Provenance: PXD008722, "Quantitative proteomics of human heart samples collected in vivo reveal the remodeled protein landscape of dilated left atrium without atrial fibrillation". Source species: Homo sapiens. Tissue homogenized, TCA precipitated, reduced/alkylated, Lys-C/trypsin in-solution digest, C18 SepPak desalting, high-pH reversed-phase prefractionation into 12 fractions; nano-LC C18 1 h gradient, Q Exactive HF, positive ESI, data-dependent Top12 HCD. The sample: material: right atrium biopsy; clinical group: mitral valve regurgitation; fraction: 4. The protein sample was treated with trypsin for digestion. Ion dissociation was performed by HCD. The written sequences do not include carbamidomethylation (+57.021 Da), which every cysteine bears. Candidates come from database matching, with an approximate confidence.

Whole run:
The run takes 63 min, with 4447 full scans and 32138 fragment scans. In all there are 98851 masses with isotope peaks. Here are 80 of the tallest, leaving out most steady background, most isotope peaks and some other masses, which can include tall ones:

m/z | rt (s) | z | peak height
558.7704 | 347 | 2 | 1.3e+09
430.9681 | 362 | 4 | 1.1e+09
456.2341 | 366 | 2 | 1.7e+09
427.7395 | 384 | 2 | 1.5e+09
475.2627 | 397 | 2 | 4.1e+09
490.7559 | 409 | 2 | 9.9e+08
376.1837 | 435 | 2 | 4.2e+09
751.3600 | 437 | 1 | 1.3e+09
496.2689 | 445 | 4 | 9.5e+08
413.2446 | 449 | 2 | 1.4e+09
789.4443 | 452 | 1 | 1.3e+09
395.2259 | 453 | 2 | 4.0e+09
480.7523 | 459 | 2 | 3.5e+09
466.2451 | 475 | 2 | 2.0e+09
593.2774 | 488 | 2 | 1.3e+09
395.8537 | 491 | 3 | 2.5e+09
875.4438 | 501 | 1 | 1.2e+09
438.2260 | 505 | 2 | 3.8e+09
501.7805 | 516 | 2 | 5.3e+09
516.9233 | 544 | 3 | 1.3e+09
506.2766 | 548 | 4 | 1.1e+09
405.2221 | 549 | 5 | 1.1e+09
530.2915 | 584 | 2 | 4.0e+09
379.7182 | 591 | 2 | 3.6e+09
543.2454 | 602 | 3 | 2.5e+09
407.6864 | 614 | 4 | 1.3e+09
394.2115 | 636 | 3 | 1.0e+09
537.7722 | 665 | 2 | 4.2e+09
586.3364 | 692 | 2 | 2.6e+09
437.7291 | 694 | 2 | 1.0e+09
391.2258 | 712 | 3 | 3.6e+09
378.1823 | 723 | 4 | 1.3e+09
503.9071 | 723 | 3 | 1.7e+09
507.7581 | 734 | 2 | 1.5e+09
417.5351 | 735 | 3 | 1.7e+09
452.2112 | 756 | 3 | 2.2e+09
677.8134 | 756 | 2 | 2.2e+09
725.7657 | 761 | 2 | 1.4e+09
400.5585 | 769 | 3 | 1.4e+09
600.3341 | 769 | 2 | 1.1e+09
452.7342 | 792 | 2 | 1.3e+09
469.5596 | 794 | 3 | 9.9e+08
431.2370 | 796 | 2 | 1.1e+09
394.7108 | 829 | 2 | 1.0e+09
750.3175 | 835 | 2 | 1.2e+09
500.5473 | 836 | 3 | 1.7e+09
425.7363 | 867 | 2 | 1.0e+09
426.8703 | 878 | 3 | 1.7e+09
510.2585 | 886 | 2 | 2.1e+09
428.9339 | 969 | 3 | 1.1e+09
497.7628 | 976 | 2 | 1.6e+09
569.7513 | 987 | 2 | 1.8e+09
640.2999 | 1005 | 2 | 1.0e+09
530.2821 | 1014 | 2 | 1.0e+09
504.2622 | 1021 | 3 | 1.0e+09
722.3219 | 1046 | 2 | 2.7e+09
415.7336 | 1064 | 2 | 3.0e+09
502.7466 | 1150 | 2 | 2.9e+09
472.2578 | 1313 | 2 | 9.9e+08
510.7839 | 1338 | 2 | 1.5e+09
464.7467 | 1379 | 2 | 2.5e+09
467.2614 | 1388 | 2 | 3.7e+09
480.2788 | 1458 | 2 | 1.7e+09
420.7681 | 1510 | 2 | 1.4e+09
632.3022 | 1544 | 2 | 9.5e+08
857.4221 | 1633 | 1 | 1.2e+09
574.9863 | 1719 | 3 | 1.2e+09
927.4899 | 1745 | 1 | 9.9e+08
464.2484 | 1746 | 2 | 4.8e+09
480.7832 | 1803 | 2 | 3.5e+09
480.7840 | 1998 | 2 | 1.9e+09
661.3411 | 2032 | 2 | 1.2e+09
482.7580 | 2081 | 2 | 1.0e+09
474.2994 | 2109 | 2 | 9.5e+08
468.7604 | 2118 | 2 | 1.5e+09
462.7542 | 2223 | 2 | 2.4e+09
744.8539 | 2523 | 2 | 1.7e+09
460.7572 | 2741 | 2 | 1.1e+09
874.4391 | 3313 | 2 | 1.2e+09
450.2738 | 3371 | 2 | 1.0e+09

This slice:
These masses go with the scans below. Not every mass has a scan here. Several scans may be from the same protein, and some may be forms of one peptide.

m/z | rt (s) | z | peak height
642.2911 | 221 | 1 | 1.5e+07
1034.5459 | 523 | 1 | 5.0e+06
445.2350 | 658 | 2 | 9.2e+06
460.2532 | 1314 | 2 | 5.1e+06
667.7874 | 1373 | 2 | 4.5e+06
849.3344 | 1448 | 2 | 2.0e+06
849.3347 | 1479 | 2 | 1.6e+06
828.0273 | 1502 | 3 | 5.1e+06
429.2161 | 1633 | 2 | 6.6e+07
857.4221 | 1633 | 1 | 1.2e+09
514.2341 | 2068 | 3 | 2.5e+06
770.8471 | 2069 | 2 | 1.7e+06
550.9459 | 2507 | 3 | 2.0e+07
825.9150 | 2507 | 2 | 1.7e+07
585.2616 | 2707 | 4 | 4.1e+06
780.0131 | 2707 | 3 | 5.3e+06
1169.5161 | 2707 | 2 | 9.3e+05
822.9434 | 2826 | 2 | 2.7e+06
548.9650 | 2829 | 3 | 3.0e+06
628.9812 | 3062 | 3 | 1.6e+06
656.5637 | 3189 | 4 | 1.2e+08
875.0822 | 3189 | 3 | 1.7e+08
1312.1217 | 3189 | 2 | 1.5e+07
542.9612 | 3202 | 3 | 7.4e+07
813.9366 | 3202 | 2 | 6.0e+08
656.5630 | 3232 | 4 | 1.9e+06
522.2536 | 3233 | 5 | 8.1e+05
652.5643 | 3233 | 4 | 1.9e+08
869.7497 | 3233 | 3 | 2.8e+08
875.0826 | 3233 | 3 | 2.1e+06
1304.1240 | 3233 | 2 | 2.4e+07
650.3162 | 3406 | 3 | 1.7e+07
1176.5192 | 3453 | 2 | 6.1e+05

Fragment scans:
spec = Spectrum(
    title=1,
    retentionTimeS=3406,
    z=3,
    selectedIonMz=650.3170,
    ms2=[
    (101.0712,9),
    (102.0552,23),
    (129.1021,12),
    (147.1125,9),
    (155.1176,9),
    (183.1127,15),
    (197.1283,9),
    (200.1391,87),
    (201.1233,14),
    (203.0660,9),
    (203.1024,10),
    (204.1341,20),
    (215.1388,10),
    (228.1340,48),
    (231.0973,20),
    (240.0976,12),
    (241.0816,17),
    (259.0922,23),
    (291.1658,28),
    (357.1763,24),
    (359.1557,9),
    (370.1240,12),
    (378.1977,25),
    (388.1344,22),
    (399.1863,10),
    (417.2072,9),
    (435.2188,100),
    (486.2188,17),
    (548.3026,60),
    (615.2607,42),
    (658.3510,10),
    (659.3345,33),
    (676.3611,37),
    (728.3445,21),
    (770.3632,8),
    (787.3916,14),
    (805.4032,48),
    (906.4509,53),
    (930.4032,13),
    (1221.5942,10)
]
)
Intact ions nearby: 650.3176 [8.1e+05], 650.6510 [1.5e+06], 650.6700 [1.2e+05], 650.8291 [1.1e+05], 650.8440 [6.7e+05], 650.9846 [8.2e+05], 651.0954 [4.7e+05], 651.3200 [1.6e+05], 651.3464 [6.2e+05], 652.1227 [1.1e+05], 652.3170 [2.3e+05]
Match: NLQ[+0.9840]EEISDLTEQLGSSGK
Estimated confidence: 0.80
Not ruled out: N[+0.9840]LQEEISDLTEQLGSSGK (confidence 0.15)
Source protein: Myosin-7 (MYH7, P12883)
Assignments under the best match:
Q immonium	101.07
E immonium	102.06
y1-H2O	129.10
y1	147.11
int. IS-H2O	183.11
int. LT-H2O	197.13
a2	200.14
int. IS	201.12
int. SD	203.07
int. TE-CO	203.10
y2	204.13
int. LT	215.14
b2	228.13
int. TE	231.10
int. Q[+0.9840]E-H2O	241.08
int. Q[+0.9840]E	259.09
y3	291.17
b3	357.18
int. TEQ	359.16
int. Q[+0.9840]EE-H2O	370.12
y4	378.20
int. Q[+0.9840]EE	388.13
y5-H2O	417.21
y5	435.22
b4	486.22
y6	548.30
b5	615.26
y7-H2O	658.35
y7-NH3	659.33
y7	676.36
b6	728.34
y8-H2O	787.39
y8	805.40
y9	906.45
b8	930.40
y12	1221.59

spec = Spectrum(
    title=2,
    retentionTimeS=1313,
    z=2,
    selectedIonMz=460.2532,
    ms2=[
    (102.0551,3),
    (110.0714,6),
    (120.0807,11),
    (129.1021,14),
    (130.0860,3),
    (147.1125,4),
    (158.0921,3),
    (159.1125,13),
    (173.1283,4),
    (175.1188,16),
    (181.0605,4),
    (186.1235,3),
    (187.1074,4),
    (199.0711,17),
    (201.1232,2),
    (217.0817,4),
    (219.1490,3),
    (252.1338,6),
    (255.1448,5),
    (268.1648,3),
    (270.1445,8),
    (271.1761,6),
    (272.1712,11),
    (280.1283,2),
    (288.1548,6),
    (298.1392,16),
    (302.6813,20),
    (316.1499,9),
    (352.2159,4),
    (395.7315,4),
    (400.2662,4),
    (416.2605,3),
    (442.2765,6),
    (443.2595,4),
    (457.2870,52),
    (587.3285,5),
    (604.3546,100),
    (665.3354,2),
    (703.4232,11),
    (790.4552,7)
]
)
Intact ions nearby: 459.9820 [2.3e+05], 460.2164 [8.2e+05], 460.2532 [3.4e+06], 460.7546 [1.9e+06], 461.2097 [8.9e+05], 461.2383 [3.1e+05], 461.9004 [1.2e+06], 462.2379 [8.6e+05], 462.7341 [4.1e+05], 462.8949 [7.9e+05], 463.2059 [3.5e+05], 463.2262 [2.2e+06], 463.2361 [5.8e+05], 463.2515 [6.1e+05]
Match: [+42.0106]-SSVFGKPR
Estimated confidence: 0.99
Not ruled out: none
Source protein: Ras-like protein family member 12 (RASL12, Q9NYN1)
Assignments:
a1	102.06
F immonium	120.08
y1-NH3	158.09
int. SV-CO	159.11
y1	175.12
int. GK	186.12
int. SV	187.11
b2-H2O	199.07
b2	217.08
y2-NH3	255.14
y2	272.17
a3	288.15
b3-H2O	298.14
y5^2	302.68
b3	316.15
y6^2	352.22
y7^2	395.73
y3	400.27
y4	457.29
y5-NH3	587.33
y5	604.35
y6	703.42
y7	790.46

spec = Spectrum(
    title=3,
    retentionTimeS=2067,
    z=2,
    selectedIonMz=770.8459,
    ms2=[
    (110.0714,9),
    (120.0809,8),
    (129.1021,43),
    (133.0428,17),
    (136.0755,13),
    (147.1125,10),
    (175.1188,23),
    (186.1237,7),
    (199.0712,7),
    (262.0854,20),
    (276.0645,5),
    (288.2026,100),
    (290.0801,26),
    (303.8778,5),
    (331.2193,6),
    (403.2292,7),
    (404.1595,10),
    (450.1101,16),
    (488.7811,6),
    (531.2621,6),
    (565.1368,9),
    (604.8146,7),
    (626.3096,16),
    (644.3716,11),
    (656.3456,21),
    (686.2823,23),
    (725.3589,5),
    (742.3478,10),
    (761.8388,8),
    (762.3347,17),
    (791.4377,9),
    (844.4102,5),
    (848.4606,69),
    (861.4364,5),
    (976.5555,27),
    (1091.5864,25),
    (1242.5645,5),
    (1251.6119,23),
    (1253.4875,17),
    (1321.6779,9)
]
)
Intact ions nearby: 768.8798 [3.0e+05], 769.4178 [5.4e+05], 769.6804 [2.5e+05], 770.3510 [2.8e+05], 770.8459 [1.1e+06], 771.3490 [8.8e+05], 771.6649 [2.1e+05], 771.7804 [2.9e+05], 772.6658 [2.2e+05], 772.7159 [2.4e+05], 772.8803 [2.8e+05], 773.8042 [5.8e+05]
Match: CECN[+0.9840]KGFQLDLR
Estimated confidence: 0.99
Not ruled out: none
Source protein: Fibrillin-1 (FBN1, P35555)
Assignments:
F immonium	120.08
a1	133.04
y1	175.12
int. KG	186.12
a2	262.09
int. CN[+0.9840]	276.06
y2	288.20
b2	290.08
y3	403.23
int. CN[+0.9840]K	404.16
b3	450.11
y8^2	488.78
b4	565.14
y10^2	626.31
y5	644.37
precursor-H2O^2	761.84
precursor-NH3^2	762.33
y6	791.44
y7	848.46
y8	976.56
y9	1091.59
y10	1251.61
b10	1253.49

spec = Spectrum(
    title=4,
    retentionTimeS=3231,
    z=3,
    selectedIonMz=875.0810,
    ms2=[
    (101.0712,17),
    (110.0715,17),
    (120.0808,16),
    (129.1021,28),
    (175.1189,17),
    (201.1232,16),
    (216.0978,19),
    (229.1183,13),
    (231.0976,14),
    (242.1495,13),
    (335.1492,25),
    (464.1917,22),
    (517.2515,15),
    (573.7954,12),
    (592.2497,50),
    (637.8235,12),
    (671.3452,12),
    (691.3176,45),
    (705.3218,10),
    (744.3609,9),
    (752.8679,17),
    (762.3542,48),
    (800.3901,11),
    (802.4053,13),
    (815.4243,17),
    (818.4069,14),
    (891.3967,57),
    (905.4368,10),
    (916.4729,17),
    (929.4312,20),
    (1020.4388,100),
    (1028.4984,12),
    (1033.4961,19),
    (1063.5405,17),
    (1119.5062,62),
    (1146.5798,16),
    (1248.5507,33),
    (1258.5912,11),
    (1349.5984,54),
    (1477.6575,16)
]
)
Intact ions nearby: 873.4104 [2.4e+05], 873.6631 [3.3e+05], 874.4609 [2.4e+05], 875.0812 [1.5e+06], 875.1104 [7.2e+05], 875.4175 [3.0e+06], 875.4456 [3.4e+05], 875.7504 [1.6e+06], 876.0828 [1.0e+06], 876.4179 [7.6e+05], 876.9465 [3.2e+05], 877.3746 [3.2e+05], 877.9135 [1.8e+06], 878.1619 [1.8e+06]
Match: KKM[+15.9949]DADLSQLQTEVEEAVQECR
Estimated confidence: 0.99
Not ruled out: none
Source protein: Myosin-7 (MYH7, P12883)
Assignments:
Q immonium	101.07
b2^2	129.10
y1	175.12
int. LS	201.12
int. SQ	216.10
int. DL	229.12
int. TE	231.10
int. QL	242.15
y2	335.15
y3	464.19
b9^2	517.25
b10^2	573.80
y4	592.25
b11^2	637.82
y5	691.32
b6	705.32
b13-NH3^2	744.36
b13^2	752.87
y6	762.35
b7-H2O	800.39
b14^2	802.41
b7	818.41
y7	891.40
b8	905.44
y8	1020.44
b9	1033.50
y9	1119.51
b10	1146.58
y10	1248.55
y11	1349.60
y12	1477.66

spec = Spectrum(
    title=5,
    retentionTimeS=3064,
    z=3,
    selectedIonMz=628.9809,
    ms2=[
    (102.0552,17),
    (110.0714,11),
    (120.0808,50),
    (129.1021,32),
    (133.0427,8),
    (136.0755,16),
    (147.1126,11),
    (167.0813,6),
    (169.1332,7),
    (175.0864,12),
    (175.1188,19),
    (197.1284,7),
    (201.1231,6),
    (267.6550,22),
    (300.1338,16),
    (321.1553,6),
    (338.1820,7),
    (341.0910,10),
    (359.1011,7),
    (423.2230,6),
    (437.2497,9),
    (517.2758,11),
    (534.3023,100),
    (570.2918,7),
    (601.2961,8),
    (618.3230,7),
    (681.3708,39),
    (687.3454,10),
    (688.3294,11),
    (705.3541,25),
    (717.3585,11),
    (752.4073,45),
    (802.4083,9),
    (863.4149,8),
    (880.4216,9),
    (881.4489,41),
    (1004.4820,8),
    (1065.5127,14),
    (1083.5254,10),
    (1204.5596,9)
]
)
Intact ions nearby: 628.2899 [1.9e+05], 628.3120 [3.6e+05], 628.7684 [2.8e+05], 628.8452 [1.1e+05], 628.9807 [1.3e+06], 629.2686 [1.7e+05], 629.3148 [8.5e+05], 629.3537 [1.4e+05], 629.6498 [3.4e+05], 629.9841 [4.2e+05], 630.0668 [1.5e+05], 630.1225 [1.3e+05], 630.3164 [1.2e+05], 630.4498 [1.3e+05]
Match: KFDLNSPW[+15.9949]EAFPVYR
Estimated confidence: 0.90
Not ruled out: none
Source protein: NADH dehydrogenase [ubiquinone] iron-sulfur protein 3, mitochondrial (NDUFS3, O75489)
Assignments:
E immonium	102.06
F immonium	120.08
Y immonium	136.08
int. PV-CO	169.13
y1	175.12
int. PV	197.13
y4^2	267.66
int. PW[+15.9949]	300.13
y2-NH3	321.16
y2	338.18
y3	437.25
y4-NH3	517.28
y4	534.30
b5-NH3	601.30
b5	618.32
y5	681.37
b6-H2O	687.35
b6-NH3	688.33
b6	705.35
y6	752.41
b7	802.41
y7	881.45
b8	1004.48
y8-H2O	1065.51
y8	1083.53
b10	1204.56

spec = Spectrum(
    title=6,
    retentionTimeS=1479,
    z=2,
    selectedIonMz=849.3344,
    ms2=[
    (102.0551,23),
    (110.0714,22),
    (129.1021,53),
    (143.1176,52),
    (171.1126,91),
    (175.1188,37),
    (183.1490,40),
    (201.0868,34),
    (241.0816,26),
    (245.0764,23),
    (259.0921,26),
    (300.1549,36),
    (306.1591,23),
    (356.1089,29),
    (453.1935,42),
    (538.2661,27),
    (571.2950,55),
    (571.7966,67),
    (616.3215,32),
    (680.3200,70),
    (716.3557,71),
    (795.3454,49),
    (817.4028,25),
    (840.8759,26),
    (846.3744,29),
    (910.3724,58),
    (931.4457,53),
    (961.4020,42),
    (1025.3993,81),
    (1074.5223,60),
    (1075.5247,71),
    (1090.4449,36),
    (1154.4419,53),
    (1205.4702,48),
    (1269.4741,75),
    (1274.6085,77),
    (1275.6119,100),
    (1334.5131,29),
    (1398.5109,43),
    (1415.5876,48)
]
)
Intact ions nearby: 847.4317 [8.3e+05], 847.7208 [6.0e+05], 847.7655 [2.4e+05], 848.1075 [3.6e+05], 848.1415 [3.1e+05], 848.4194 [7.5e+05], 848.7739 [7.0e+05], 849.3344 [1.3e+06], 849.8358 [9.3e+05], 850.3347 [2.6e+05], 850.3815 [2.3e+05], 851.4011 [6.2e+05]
Match: VAEEDEDDDGGIM[+15.9949]MR
Estimated confidence: 0.85
Not ruled out: VAEEDEDDDGGIMM[+15.9949]R (confidence 0.15)
Source protein: Sodium/hydrogen exchanger 1 (SLC9A1, P19634)
Assignments under the best match:
E immonium	102.06
a2	143.12
b2	171.11
y1	175.12
b3	300.15
y2	306.16
y3	453.19
y6-CH4SO	616.32
y6	680.32
y7	795.35
y8-CH4SO	846.37
y8	910.37
y9-CH4SO	961.40
y9	1025.40
y10-CH4SO	1090.44
y10	1154.44
y11-CH4SO	1205.47
y11	1269.47
y12-CH4SO	1334.51
y12	1398.51

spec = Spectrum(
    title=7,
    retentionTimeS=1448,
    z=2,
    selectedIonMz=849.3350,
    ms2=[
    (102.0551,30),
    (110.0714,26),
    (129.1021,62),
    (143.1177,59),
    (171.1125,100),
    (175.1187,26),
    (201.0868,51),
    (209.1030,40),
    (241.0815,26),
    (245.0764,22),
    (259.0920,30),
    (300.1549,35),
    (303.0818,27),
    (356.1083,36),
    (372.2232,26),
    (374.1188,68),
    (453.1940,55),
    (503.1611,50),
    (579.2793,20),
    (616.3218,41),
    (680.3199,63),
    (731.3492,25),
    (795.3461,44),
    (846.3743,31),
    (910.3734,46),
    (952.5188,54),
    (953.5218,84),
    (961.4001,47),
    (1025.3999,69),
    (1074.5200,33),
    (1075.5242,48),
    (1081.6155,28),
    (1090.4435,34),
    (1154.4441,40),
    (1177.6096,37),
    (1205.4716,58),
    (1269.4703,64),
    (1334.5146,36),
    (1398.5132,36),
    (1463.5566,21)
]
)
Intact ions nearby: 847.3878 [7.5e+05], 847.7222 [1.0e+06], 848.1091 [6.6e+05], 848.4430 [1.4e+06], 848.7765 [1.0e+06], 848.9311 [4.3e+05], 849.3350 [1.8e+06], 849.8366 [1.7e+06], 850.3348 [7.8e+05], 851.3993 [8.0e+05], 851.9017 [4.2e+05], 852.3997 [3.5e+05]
Same precursor as scan 6. A modification may sit on another residue here, which would move the fragments between the two sites. The peaks in common include scan 6's y3, y6, y7, y8, y9, y10, y11 and y12.
Match: VAEEDEDDDGGIMM[+15.9949]R
Estimated confidence: 0.60
Not ruled out: VAEEDEDDDGGIM[+15.9949]MR (confidence 0.35)
Source protein: Sodium/hydrogen exchanger 1 (SLC9A1, P19634)
Assignments under the best match:
E immonium	102.06
a2	143.12
b2	171.11
y1	175.12
b3	300.15
int. EED-H2O	356.11
int. EED	374.12
y3	453.19
int. EEDE	503.16
y6-CH4SO	616.32
y6	680.32
y7-CH4SO	731.35
y7	795.35
y8-CH4SO	846.37
y8	910.37
y9-CH4SO	961.40
y9	1025.40
y10-CH4SO	1090.44
y10	1154.44
y11-CH4SO	1205.47
y11	1269.47
y12-CH4SO	1334.51
y12	1398.51
y13-CH4SO	1463.56

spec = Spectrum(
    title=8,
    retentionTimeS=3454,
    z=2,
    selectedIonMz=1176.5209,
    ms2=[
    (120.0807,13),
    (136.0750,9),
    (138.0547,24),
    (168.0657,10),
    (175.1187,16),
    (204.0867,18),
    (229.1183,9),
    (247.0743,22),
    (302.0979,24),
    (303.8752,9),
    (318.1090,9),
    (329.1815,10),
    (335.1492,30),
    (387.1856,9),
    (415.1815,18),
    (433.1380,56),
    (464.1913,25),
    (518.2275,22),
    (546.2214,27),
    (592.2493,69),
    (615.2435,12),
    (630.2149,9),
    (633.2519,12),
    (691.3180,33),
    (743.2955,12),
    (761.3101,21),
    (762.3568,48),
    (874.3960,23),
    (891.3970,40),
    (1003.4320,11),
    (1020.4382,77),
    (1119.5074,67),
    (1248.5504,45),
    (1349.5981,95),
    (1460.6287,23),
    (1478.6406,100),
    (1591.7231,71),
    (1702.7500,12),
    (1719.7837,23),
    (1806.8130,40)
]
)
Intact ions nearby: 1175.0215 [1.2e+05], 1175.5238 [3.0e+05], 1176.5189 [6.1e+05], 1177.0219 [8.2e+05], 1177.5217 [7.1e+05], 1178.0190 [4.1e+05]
Against scan 4, the neutral mass is about 271.19 Da lighter. The peaks in common include that scan's y4, y5, y6, y7, y8, y9, y10 and y11.
Match: MDADLSQLQ[+0.9840]TEVEEAVQECR
Estimated confidence: 0.99
Not ruled out: none
Source protein: Myosin-7 (MYH7, P12883)
Assignments:
y1	175.12
int. DL	229.12
b2	247.07
int. DAD	302.10
b3	318.11
int. LSQ	329.18
y2	335.15
int. ADLS	387.19
int. DADL	415.18
b4	433.14
y3	464.19
a5	518.23
b5	546.22
y4	592.25
b6-H2O	615.24
b6	633.25
y5	691.32
b7-H2O	743.30
b7	761.31
y6	762.36
b8	874.40
y7	891.40
b9	1003.43
y8	1020.44
y9	1119.51
y10	1248.55
y11	1349.60
y12-H2O	1460.63
y12	1478.64
y13	1591.72
y14-NH3	1702.75
y14	1719.78
y15	1806.81

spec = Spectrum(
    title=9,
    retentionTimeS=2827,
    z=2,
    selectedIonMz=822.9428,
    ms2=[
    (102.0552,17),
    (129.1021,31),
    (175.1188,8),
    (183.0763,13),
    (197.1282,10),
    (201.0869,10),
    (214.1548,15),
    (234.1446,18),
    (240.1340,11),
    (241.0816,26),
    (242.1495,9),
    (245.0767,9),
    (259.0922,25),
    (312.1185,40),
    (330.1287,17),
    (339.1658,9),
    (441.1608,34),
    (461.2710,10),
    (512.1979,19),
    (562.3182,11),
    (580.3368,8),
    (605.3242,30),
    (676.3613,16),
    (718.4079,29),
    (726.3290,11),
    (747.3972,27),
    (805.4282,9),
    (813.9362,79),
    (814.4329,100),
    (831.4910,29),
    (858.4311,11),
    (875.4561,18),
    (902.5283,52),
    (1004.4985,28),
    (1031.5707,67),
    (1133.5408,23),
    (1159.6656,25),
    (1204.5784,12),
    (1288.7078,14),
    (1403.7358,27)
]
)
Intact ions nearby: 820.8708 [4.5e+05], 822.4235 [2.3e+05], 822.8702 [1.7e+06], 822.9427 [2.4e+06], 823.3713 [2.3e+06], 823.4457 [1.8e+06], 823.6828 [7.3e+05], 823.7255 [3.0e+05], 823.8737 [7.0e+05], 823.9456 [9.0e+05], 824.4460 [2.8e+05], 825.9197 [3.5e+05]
Match: QLDEKEALISQ[+0.9840]LTR
Estimated confidence: 0.95
Not ruled out: none
Source protein: Myosin-7 (MYH7, P12883)
Assignments:
E immonium	102.06
y1	175.12
int. EA-H2O	183.08
int. EA	201.09
a2	214.15
b2	242.15
int. DE	245.08
b3-H2O	339.17
y10^2	580.34
y5	605.32
b12-H2O^2	676.36
y6	718.41
b6-NH3	726.33
precursor-H2O^2	813.94
precursor-NH3^2	814.43
y7	831.49
y8	902.53
y9	1031.57
y10	1159.67
y11	1288.71
y12	1403.74

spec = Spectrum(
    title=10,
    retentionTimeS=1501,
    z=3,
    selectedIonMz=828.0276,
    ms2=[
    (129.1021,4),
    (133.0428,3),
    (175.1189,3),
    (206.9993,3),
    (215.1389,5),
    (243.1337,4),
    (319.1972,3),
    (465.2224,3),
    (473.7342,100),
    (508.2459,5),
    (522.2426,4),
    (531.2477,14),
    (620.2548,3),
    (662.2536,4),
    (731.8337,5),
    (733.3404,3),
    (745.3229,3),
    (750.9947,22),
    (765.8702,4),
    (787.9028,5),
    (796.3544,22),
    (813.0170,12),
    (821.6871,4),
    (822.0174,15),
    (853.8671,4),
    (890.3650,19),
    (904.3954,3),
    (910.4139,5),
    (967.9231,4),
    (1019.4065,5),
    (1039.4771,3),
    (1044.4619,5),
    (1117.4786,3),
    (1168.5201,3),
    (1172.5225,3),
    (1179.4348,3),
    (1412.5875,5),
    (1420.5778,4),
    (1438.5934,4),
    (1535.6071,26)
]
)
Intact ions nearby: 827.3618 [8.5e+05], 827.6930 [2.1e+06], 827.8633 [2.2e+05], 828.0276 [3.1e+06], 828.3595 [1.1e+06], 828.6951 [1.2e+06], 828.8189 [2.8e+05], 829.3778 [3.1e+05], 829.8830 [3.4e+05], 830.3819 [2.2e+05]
Match: TECRDIDECLQN[+0.9840]GRICNNGR via the M+1 peak
Estimated confidence: 0.90
Not ruled out: none
Source protein: Fibrillin-1 (FBN1, P35555)
Assignments:
C(cam) immonium	133.04
y1	175.12
y8-NH3^2	465.22
y8^2	473.73
y9^2	531.25
y5	620.25
b5	662.25
y12^2	731.83
y6	733.34
y18^3	750.99
y13^2	796.35
precursor-H2O^3	821.69
precursor-NH3^3	822.02
y14^2	853.87
b7	890.37
y15^2	910.41
y16^2	967.92
b8	1019.41
y9-NH3	1044.46
y18-NH3^2	1117.48
y10-NH3	1172.52
b9	1179.43
b11	1420.58
b12	1535.61

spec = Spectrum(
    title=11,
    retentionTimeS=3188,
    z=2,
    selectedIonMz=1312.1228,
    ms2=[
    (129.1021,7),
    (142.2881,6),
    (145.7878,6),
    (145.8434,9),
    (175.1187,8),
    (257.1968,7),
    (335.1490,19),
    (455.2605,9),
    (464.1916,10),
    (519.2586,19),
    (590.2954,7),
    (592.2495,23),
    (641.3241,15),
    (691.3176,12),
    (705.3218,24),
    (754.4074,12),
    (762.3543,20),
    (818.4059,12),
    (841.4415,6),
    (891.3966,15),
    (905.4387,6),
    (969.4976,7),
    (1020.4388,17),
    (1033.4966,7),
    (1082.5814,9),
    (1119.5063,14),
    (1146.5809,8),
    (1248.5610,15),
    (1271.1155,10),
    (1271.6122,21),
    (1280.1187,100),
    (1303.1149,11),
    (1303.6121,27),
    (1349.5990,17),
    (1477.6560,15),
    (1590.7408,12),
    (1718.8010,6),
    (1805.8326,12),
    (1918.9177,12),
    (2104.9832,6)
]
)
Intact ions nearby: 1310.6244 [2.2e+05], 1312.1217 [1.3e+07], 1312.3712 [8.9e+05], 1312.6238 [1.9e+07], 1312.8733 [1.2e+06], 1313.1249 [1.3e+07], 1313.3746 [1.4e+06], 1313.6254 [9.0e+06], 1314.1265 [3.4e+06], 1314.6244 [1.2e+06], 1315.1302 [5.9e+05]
Same neutral mass as scan 4, at another charge. The peaks in common include that scan's y5, y6, y7, y8, y9, y10, y11 and y12.
Match: KKM[+15.9949]DADLSQLQTEVEEAVQECR
Estimated confidence: 0.99
Not ruled out: none
Source protein: Myosin-7 (MYH7, P12883)
Assignments:
y1	175.12
b2	257.20
y2	335.15
b4-CH4SO	455.26
y3	464.19
b4	519.26
b5	590.30
y4	592.25
b6-CH4SO	641.32
y5	691.32
b6	705.32
b7-CH4SO	754.41
y6	762.35
b7	818.41
b8-CH4SO	841.44
y7	891.40
b8	905.44
b9-CH4SO	969.50
y8	1020.44
b9	1033.50
b10-CH4SO	1082.58
y9	1119.51
b10	1146.58
y10	1248.56
precursor-CH4SO^2	1280.12
precursor-H2O^2	1303.11
precursor-NH3^2	1303.61
y11	1349.60
y12	1477.66
y13	1590.74
y14	1718.80
y15	1805.83
y16	1918.92
y18	2104.98

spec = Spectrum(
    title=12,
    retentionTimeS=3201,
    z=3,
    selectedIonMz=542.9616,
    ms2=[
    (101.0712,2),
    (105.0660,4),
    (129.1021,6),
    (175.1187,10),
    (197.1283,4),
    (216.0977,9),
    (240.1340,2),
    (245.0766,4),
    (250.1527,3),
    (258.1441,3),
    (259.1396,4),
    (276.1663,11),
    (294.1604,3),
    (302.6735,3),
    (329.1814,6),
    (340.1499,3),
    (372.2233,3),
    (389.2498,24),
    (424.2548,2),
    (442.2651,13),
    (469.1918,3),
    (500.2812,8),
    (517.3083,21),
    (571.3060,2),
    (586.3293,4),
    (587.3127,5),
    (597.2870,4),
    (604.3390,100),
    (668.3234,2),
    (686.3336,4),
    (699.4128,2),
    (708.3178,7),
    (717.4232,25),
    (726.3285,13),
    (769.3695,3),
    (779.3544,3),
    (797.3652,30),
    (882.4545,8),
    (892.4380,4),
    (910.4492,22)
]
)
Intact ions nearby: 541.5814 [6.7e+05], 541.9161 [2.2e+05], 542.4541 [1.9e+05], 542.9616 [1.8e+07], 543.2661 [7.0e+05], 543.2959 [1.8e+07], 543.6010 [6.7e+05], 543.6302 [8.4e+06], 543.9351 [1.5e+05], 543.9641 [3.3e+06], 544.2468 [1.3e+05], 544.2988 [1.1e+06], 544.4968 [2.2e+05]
Match: [-17.0265]-QLDEKEALISQLTR
Estimated confidence: 0.99
Not ruled out: none
Source protein: Myosin-7 (MYH7, P12883)
Assignments:
Q immonium	101.07
y1	175.12
a2	197.13
int. SQ	216.10
int. EK-H2O	240.13
int. DE	245.08
y4-H2O^2	250.15
int. EK	258.14
y2-NH3	259.14
y2	276.17
y5-NH3^2	294.16
y5^2	302.67
int. KEA	329.18
b3	340.15
y3-NH3	372.22
y3	389.25
int. KEAL	442.27
b4	469.19
y4-NH3	500.28
y4	517.31
y5-H2O	586.33
y5-NH3	587.31
b5	597.29
y5	604.34
y6-H2O	699.41
b6-H2O	708.32
y6	717.42
b6	726.33
a7	769.37
b7-H2O	779.35
b7	797.37
a8	882.45
b8-H2O	892.44
b8	910.45

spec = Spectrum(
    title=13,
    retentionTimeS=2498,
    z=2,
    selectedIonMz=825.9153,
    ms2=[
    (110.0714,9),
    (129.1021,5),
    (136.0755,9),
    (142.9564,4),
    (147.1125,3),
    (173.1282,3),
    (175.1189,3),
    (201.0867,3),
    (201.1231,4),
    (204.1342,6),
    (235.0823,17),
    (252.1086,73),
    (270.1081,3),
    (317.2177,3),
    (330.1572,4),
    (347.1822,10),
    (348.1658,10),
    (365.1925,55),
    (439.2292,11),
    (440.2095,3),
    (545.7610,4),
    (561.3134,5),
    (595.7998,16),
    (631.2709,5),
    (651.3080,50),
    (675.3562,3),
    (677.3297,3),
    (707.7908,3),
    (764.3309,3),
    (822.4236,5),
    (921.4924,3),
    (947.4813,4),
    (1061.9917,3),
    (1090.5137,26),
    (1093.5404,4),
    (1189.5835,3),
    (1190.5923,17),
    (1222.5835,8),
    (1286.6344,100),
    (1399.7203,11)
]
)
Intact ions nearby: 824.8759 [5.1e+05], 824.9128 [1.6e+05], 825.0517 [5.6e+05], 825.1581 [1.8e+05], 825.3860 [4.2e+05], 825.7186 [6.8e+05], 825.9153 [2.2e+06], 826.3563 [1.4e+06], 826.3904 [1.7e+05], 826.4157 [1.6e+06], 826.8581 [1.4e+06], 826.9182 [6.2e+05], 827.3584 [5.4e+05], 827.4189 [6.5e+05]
Match: NHLPVPNLDPDTYR
Estimated confidence: 0.99
Not ruled out: none
Source protein: Sulfite oxidase, mitochondrial (SUOX, P51687)
Assignments:
H immonium	110.07
Y immonium	136.08
y1	175.12
b2-NH3	235.08
b2	252.11
b3-H2O	347.18
b3-NH3	348.17
b3	365.19
y3	439.23
y7^2	440.21
y9^2	545.76
b5	561.31
y5	651.31
y9	1090.51
y10	1189.58
y11	1286.63
y12	1399.72

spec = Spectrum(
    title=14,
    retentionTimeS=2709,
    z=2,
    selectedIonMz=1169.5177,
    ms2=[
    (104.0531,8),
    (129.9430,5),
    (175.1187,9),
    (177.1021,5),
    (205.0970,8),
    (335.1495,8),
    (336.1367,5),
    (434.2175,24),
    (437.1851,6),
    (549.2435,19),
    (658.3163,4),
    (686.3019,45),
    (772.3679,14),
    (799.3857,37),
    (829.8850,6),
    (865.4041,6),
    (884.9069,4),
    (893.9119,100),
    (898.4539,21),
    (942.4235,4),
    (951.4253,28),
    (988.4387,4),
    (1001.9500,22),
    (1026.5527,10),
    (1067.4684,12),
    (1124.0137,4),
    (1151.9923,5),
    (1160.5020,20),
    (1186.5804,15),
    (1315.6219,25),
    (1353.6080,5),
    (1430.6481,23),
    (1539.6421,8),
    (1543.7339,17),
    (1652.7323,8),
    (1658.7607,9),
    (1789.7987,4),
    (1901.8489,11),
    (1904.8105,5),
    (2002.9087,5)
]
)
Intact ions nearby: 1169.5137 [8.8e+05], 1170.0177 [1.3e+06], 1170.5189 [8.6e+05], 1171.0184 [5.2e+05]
Match: GFMTN[+0.9840]GADIDECKVIHDVCR
Estimated confidence: 0.99
Not ruled out: none
Source protein: Fibrillin-1 (FBN1, P35555)
Assignments:
M immonium	104.05
y1	175.12
a2	177.10
b2	205.10
y2	335.15
b3	336.14
y3	434.22
b4	437.19
y4	549.24
y10^2	658.32
y5	686.30
y12^2	772.37
y6	799.39
y13^2	829.89
y14^2	865.40
y15-H2O^2	884.91
y15^2	893.91
y7	898.45
y16-H2O^2	942.42
y16^2	951.43
y17^2	1001.95
y8	1026.55
y18^2	1067.47
precursor-H2O^2	1160.50
y9	1186.58
y10	1315.62
y11	1430.65
b14	1539.64
y12	1543.73
b15	1652.73
y13	1658.76
b16	1789.80
y16	1901.85
b17	1904.81
y17	2002.91

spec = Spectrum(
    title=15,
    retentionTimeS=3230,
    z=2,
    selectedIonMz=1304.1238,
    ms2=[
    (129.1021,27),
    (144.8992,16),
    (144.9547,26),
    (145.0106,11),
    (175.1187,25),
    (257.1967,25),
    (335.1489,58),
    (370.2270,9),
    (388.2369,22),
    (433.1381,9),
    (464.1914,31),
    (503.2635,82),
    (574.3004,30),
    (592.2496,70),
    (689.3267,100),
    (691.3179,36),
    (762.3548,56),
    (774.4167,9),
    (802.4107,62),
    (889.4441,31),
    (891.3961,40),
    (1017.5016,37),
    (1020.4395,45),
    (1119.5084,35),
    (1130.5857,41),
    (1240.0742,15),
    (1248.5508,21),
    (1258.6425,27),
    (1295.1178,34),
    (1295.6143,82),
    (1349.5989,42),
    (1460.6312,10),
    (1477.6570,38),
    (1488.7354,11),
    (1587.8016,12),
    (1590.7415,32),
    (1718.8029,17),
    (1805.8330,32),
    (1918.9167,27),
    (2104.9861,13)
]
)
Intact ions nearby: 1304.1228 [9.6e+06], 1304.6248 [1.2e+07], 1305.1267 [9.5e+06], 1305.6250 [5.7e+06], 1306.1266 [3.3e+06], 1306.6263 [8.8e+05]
Compared with scan 4, this peptide measures about 15.99 Da lighter. Recurring here: scan 4's y5, y6, y7, y8, y9, y10, y11 and y12. Shifted by that mass: scan 4's b6 to 689.33, b7 to 802.41, b8 to 889.44, b9 to 1017.50, b10 to 1130.59.
Match: KKMDADLSQLQTEVEEAVQECR
Estimated confidence: 0.99
Not ruled out: none
Source protein: Myosin-7 (MYH7, P12883)
Assignments:
y1	175.12
b2	257.20
y2	335.15
b3-H2O	370.23
b3	388.24
int. MDAD	433.14
y3	464.19
b4	503.26
b5	574.30
y4	592.25
b6	689.33
y5	691.32
y6	762.35
a7	774.42
b7	802.41
b8	889.44
y7	891.40
b9	1017.50
y8	1020.44
y9	1119.51
b10	1130.59
y21^2	1240.07
y10	1248.55
b11	1258.64
precursor-H2O^2	1295.12
precursor-NH3^2	1295.61
y11	1349.60
y12-NH3	1460.63
y12	1477.66
b13	1488.74
b14	1587.80
y13	1590.74
y14	1718.80
y15	1805.83
y16	1918.92
y18	2104.99

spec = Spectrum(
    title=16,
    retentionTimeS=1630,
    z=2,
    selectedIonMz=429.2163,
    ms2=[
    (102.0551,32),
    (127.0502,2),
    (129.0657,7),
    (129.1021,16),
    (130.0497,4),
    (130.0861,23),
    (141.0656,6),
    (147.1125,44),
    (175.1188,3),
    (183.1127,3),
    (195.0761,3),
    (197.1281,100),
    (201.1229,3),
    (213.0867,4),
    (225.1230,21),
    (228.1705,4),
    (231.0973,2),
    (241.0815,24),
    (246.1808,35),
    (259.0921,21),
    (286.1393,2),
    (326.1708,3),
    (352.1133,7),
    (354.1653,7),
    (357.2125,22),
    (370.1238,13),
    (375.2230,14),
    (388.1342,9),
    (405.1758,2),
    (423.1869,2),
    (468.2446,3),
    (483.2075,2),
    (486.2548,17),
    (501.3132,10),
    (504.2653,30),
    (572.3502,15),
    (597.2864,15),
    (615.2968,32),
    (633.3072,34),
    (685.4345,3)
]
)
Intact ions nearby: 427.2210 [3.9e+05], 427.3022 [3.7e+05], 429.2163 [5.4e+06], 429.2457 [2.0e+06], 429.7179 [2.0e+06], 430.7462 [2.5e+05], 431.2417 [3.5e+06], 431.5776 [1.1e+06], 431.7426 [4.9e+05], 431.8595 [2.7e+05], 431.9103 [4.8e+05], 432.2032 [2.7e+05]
Match: [-17.0265]-QLEEEVK
Estimated confidence: 0.99
Not ruled out: none
Source protein: Myosin-7 (MYH7, P12883) (or a close relative)
Assignments:
E immonium	102.06
y1-H2O	129.10
y1-NH3	130.09
y1	147.11
a2	197.13
b2	225.12
y2-H2O	228.17
int. EE-CO	231.10
int. EE-H2O	241.08
y2	246.18
int. EE	259.09
a3	326.17
b3	354.17
y3-H2O	357.21
int. EEE-H2O	370.12
y3	375.22
int. EEE	388.13
b4	483.21
y4-H2O	486.25
y4	504.27
y5-H2O	615.30
y5	633.31

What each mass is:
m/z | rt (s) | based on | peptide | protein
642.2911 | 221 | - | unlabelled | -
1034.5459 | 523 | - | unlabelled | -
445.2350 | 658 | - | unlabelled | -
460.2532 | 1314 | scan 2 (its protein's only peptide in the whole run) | [+42.0106]-SSVFGKPR | RASL12 (rests on one peptide)
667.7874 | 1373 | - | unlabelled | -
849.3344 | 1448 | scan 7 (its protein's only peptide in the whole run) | VAEEDEDDDGGIMM[+15.9949]R (site uncertain) | SLC9A1 (rests on one peptide)
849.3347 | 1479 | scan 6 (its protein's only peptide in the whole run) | VAEEDEDDDGGIM[+15.9949]MR (site uncertain) | SLC9A1 (rests on one peptide)
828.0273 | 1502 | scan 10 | TECRDIDECLQN[+0.9840]GRICNNGR via the M+1 peak | FBN1
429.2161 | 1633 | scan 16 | [-17.0265]-QLEEEVK | MYH7 (or a close relative)
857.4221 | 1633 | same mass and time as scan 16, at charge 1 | [-17.0265]-QLEEEVK | MYH7 (or a close relative)
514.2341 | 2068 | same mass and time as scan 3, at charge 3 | CECN[+0.9840]KGFQLDLR | FBN1
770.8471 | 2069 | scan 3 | CECN[+0.9840]KGFQLDLR | FBN1
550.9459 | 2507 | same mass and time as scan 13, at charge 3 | NHLPVPNLDPDTYR | SUOX
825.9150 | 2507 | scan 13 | NHLPVPNLDPDTYR | SUOX
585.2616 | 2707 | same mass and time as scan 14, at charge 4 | GFMTN[+0.9840]GADIDECKVIHDVCR | FBN1
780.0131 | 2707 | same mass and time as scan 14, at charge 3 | GFMTN[+0.9840]GADIDECKVIHDVCR | FBN1
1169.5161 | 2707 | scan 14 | GFMTN[+0.9840]GADIDECKVIHDVCR | FBN1
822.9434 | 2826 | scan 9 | QLDEKEALISQ[+0.9840]LTR | MYH7
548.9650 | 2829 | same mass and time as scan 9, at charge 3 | QLDEKEALISQ[+0.9840]LTR | MYH7
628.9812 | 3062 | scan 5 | KFDLNSPW[+15.9949]EAFPVYR | NDUFS3
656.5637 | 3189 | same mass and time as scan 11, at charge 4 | KKM[+15.9949]DADLSQLQTEVEEAVQECR | MYH7
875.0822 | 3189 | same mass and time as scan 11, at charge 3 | KKM[+15.9949]DADLSQLQTEVEEAVQECR | MYH7
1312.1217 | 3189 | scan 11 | KKM[+15.9949]DADLSQLQTEVEEAVQECR | MYH7
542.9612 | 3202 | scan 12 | [-17.0265]-QLDEKEALISQLTR | MYH7
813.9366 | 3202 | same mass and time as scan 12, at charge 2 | [-17.0265]-QLDEKEALISQLTR | MYH7
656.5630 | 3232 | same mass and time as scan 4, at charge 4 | KKM[+15.9949]DADLSQLQTEVEEAVQECR | MYH7
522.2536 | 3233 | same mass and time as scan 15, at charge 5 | KKMDADLSQLQTEVEEAVQECR | MYH7
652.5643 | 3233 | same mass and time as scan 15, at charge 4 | KKMDADLSQLQTEVEEAVQECR | MYH7
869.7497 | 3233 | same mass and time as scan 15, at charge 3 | KKMDADLSQLQTEVEEAVQECR | MYH7
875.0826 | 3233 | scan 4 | KKM[+15.9949]DADLSQLQTEVEEAVQECR | MYH7
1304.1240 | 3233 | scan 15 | KKMDADLSQLQTEVEEAVQECR | MYH7
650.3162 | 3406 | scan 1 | NLQ[+0.9840]EEISDLTEQLGSSGK (site uncertain) | MYH7
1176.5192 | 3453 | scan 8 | MDADLSQLQ[+0.9840]TEVEEAVQECR | MYH7

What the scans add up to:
- Scans 1, 4, 8, 9, 11, 12, 15 and 16: 5 peptides of Myosin-7 (MYH7, P12883). These scans cover residues 1290-1303, 1318-1324, 1504-1521 and 1728-1749 of its 1935 residues. 1 of the peptides could also come from a close relative.
- Scans 3, 10 and 14: 3 peptides of Fibrillin-1 (FBN1, P35555). These scans cover residues 474-485, 526-545 and 2395-2414 of its 2871 residues.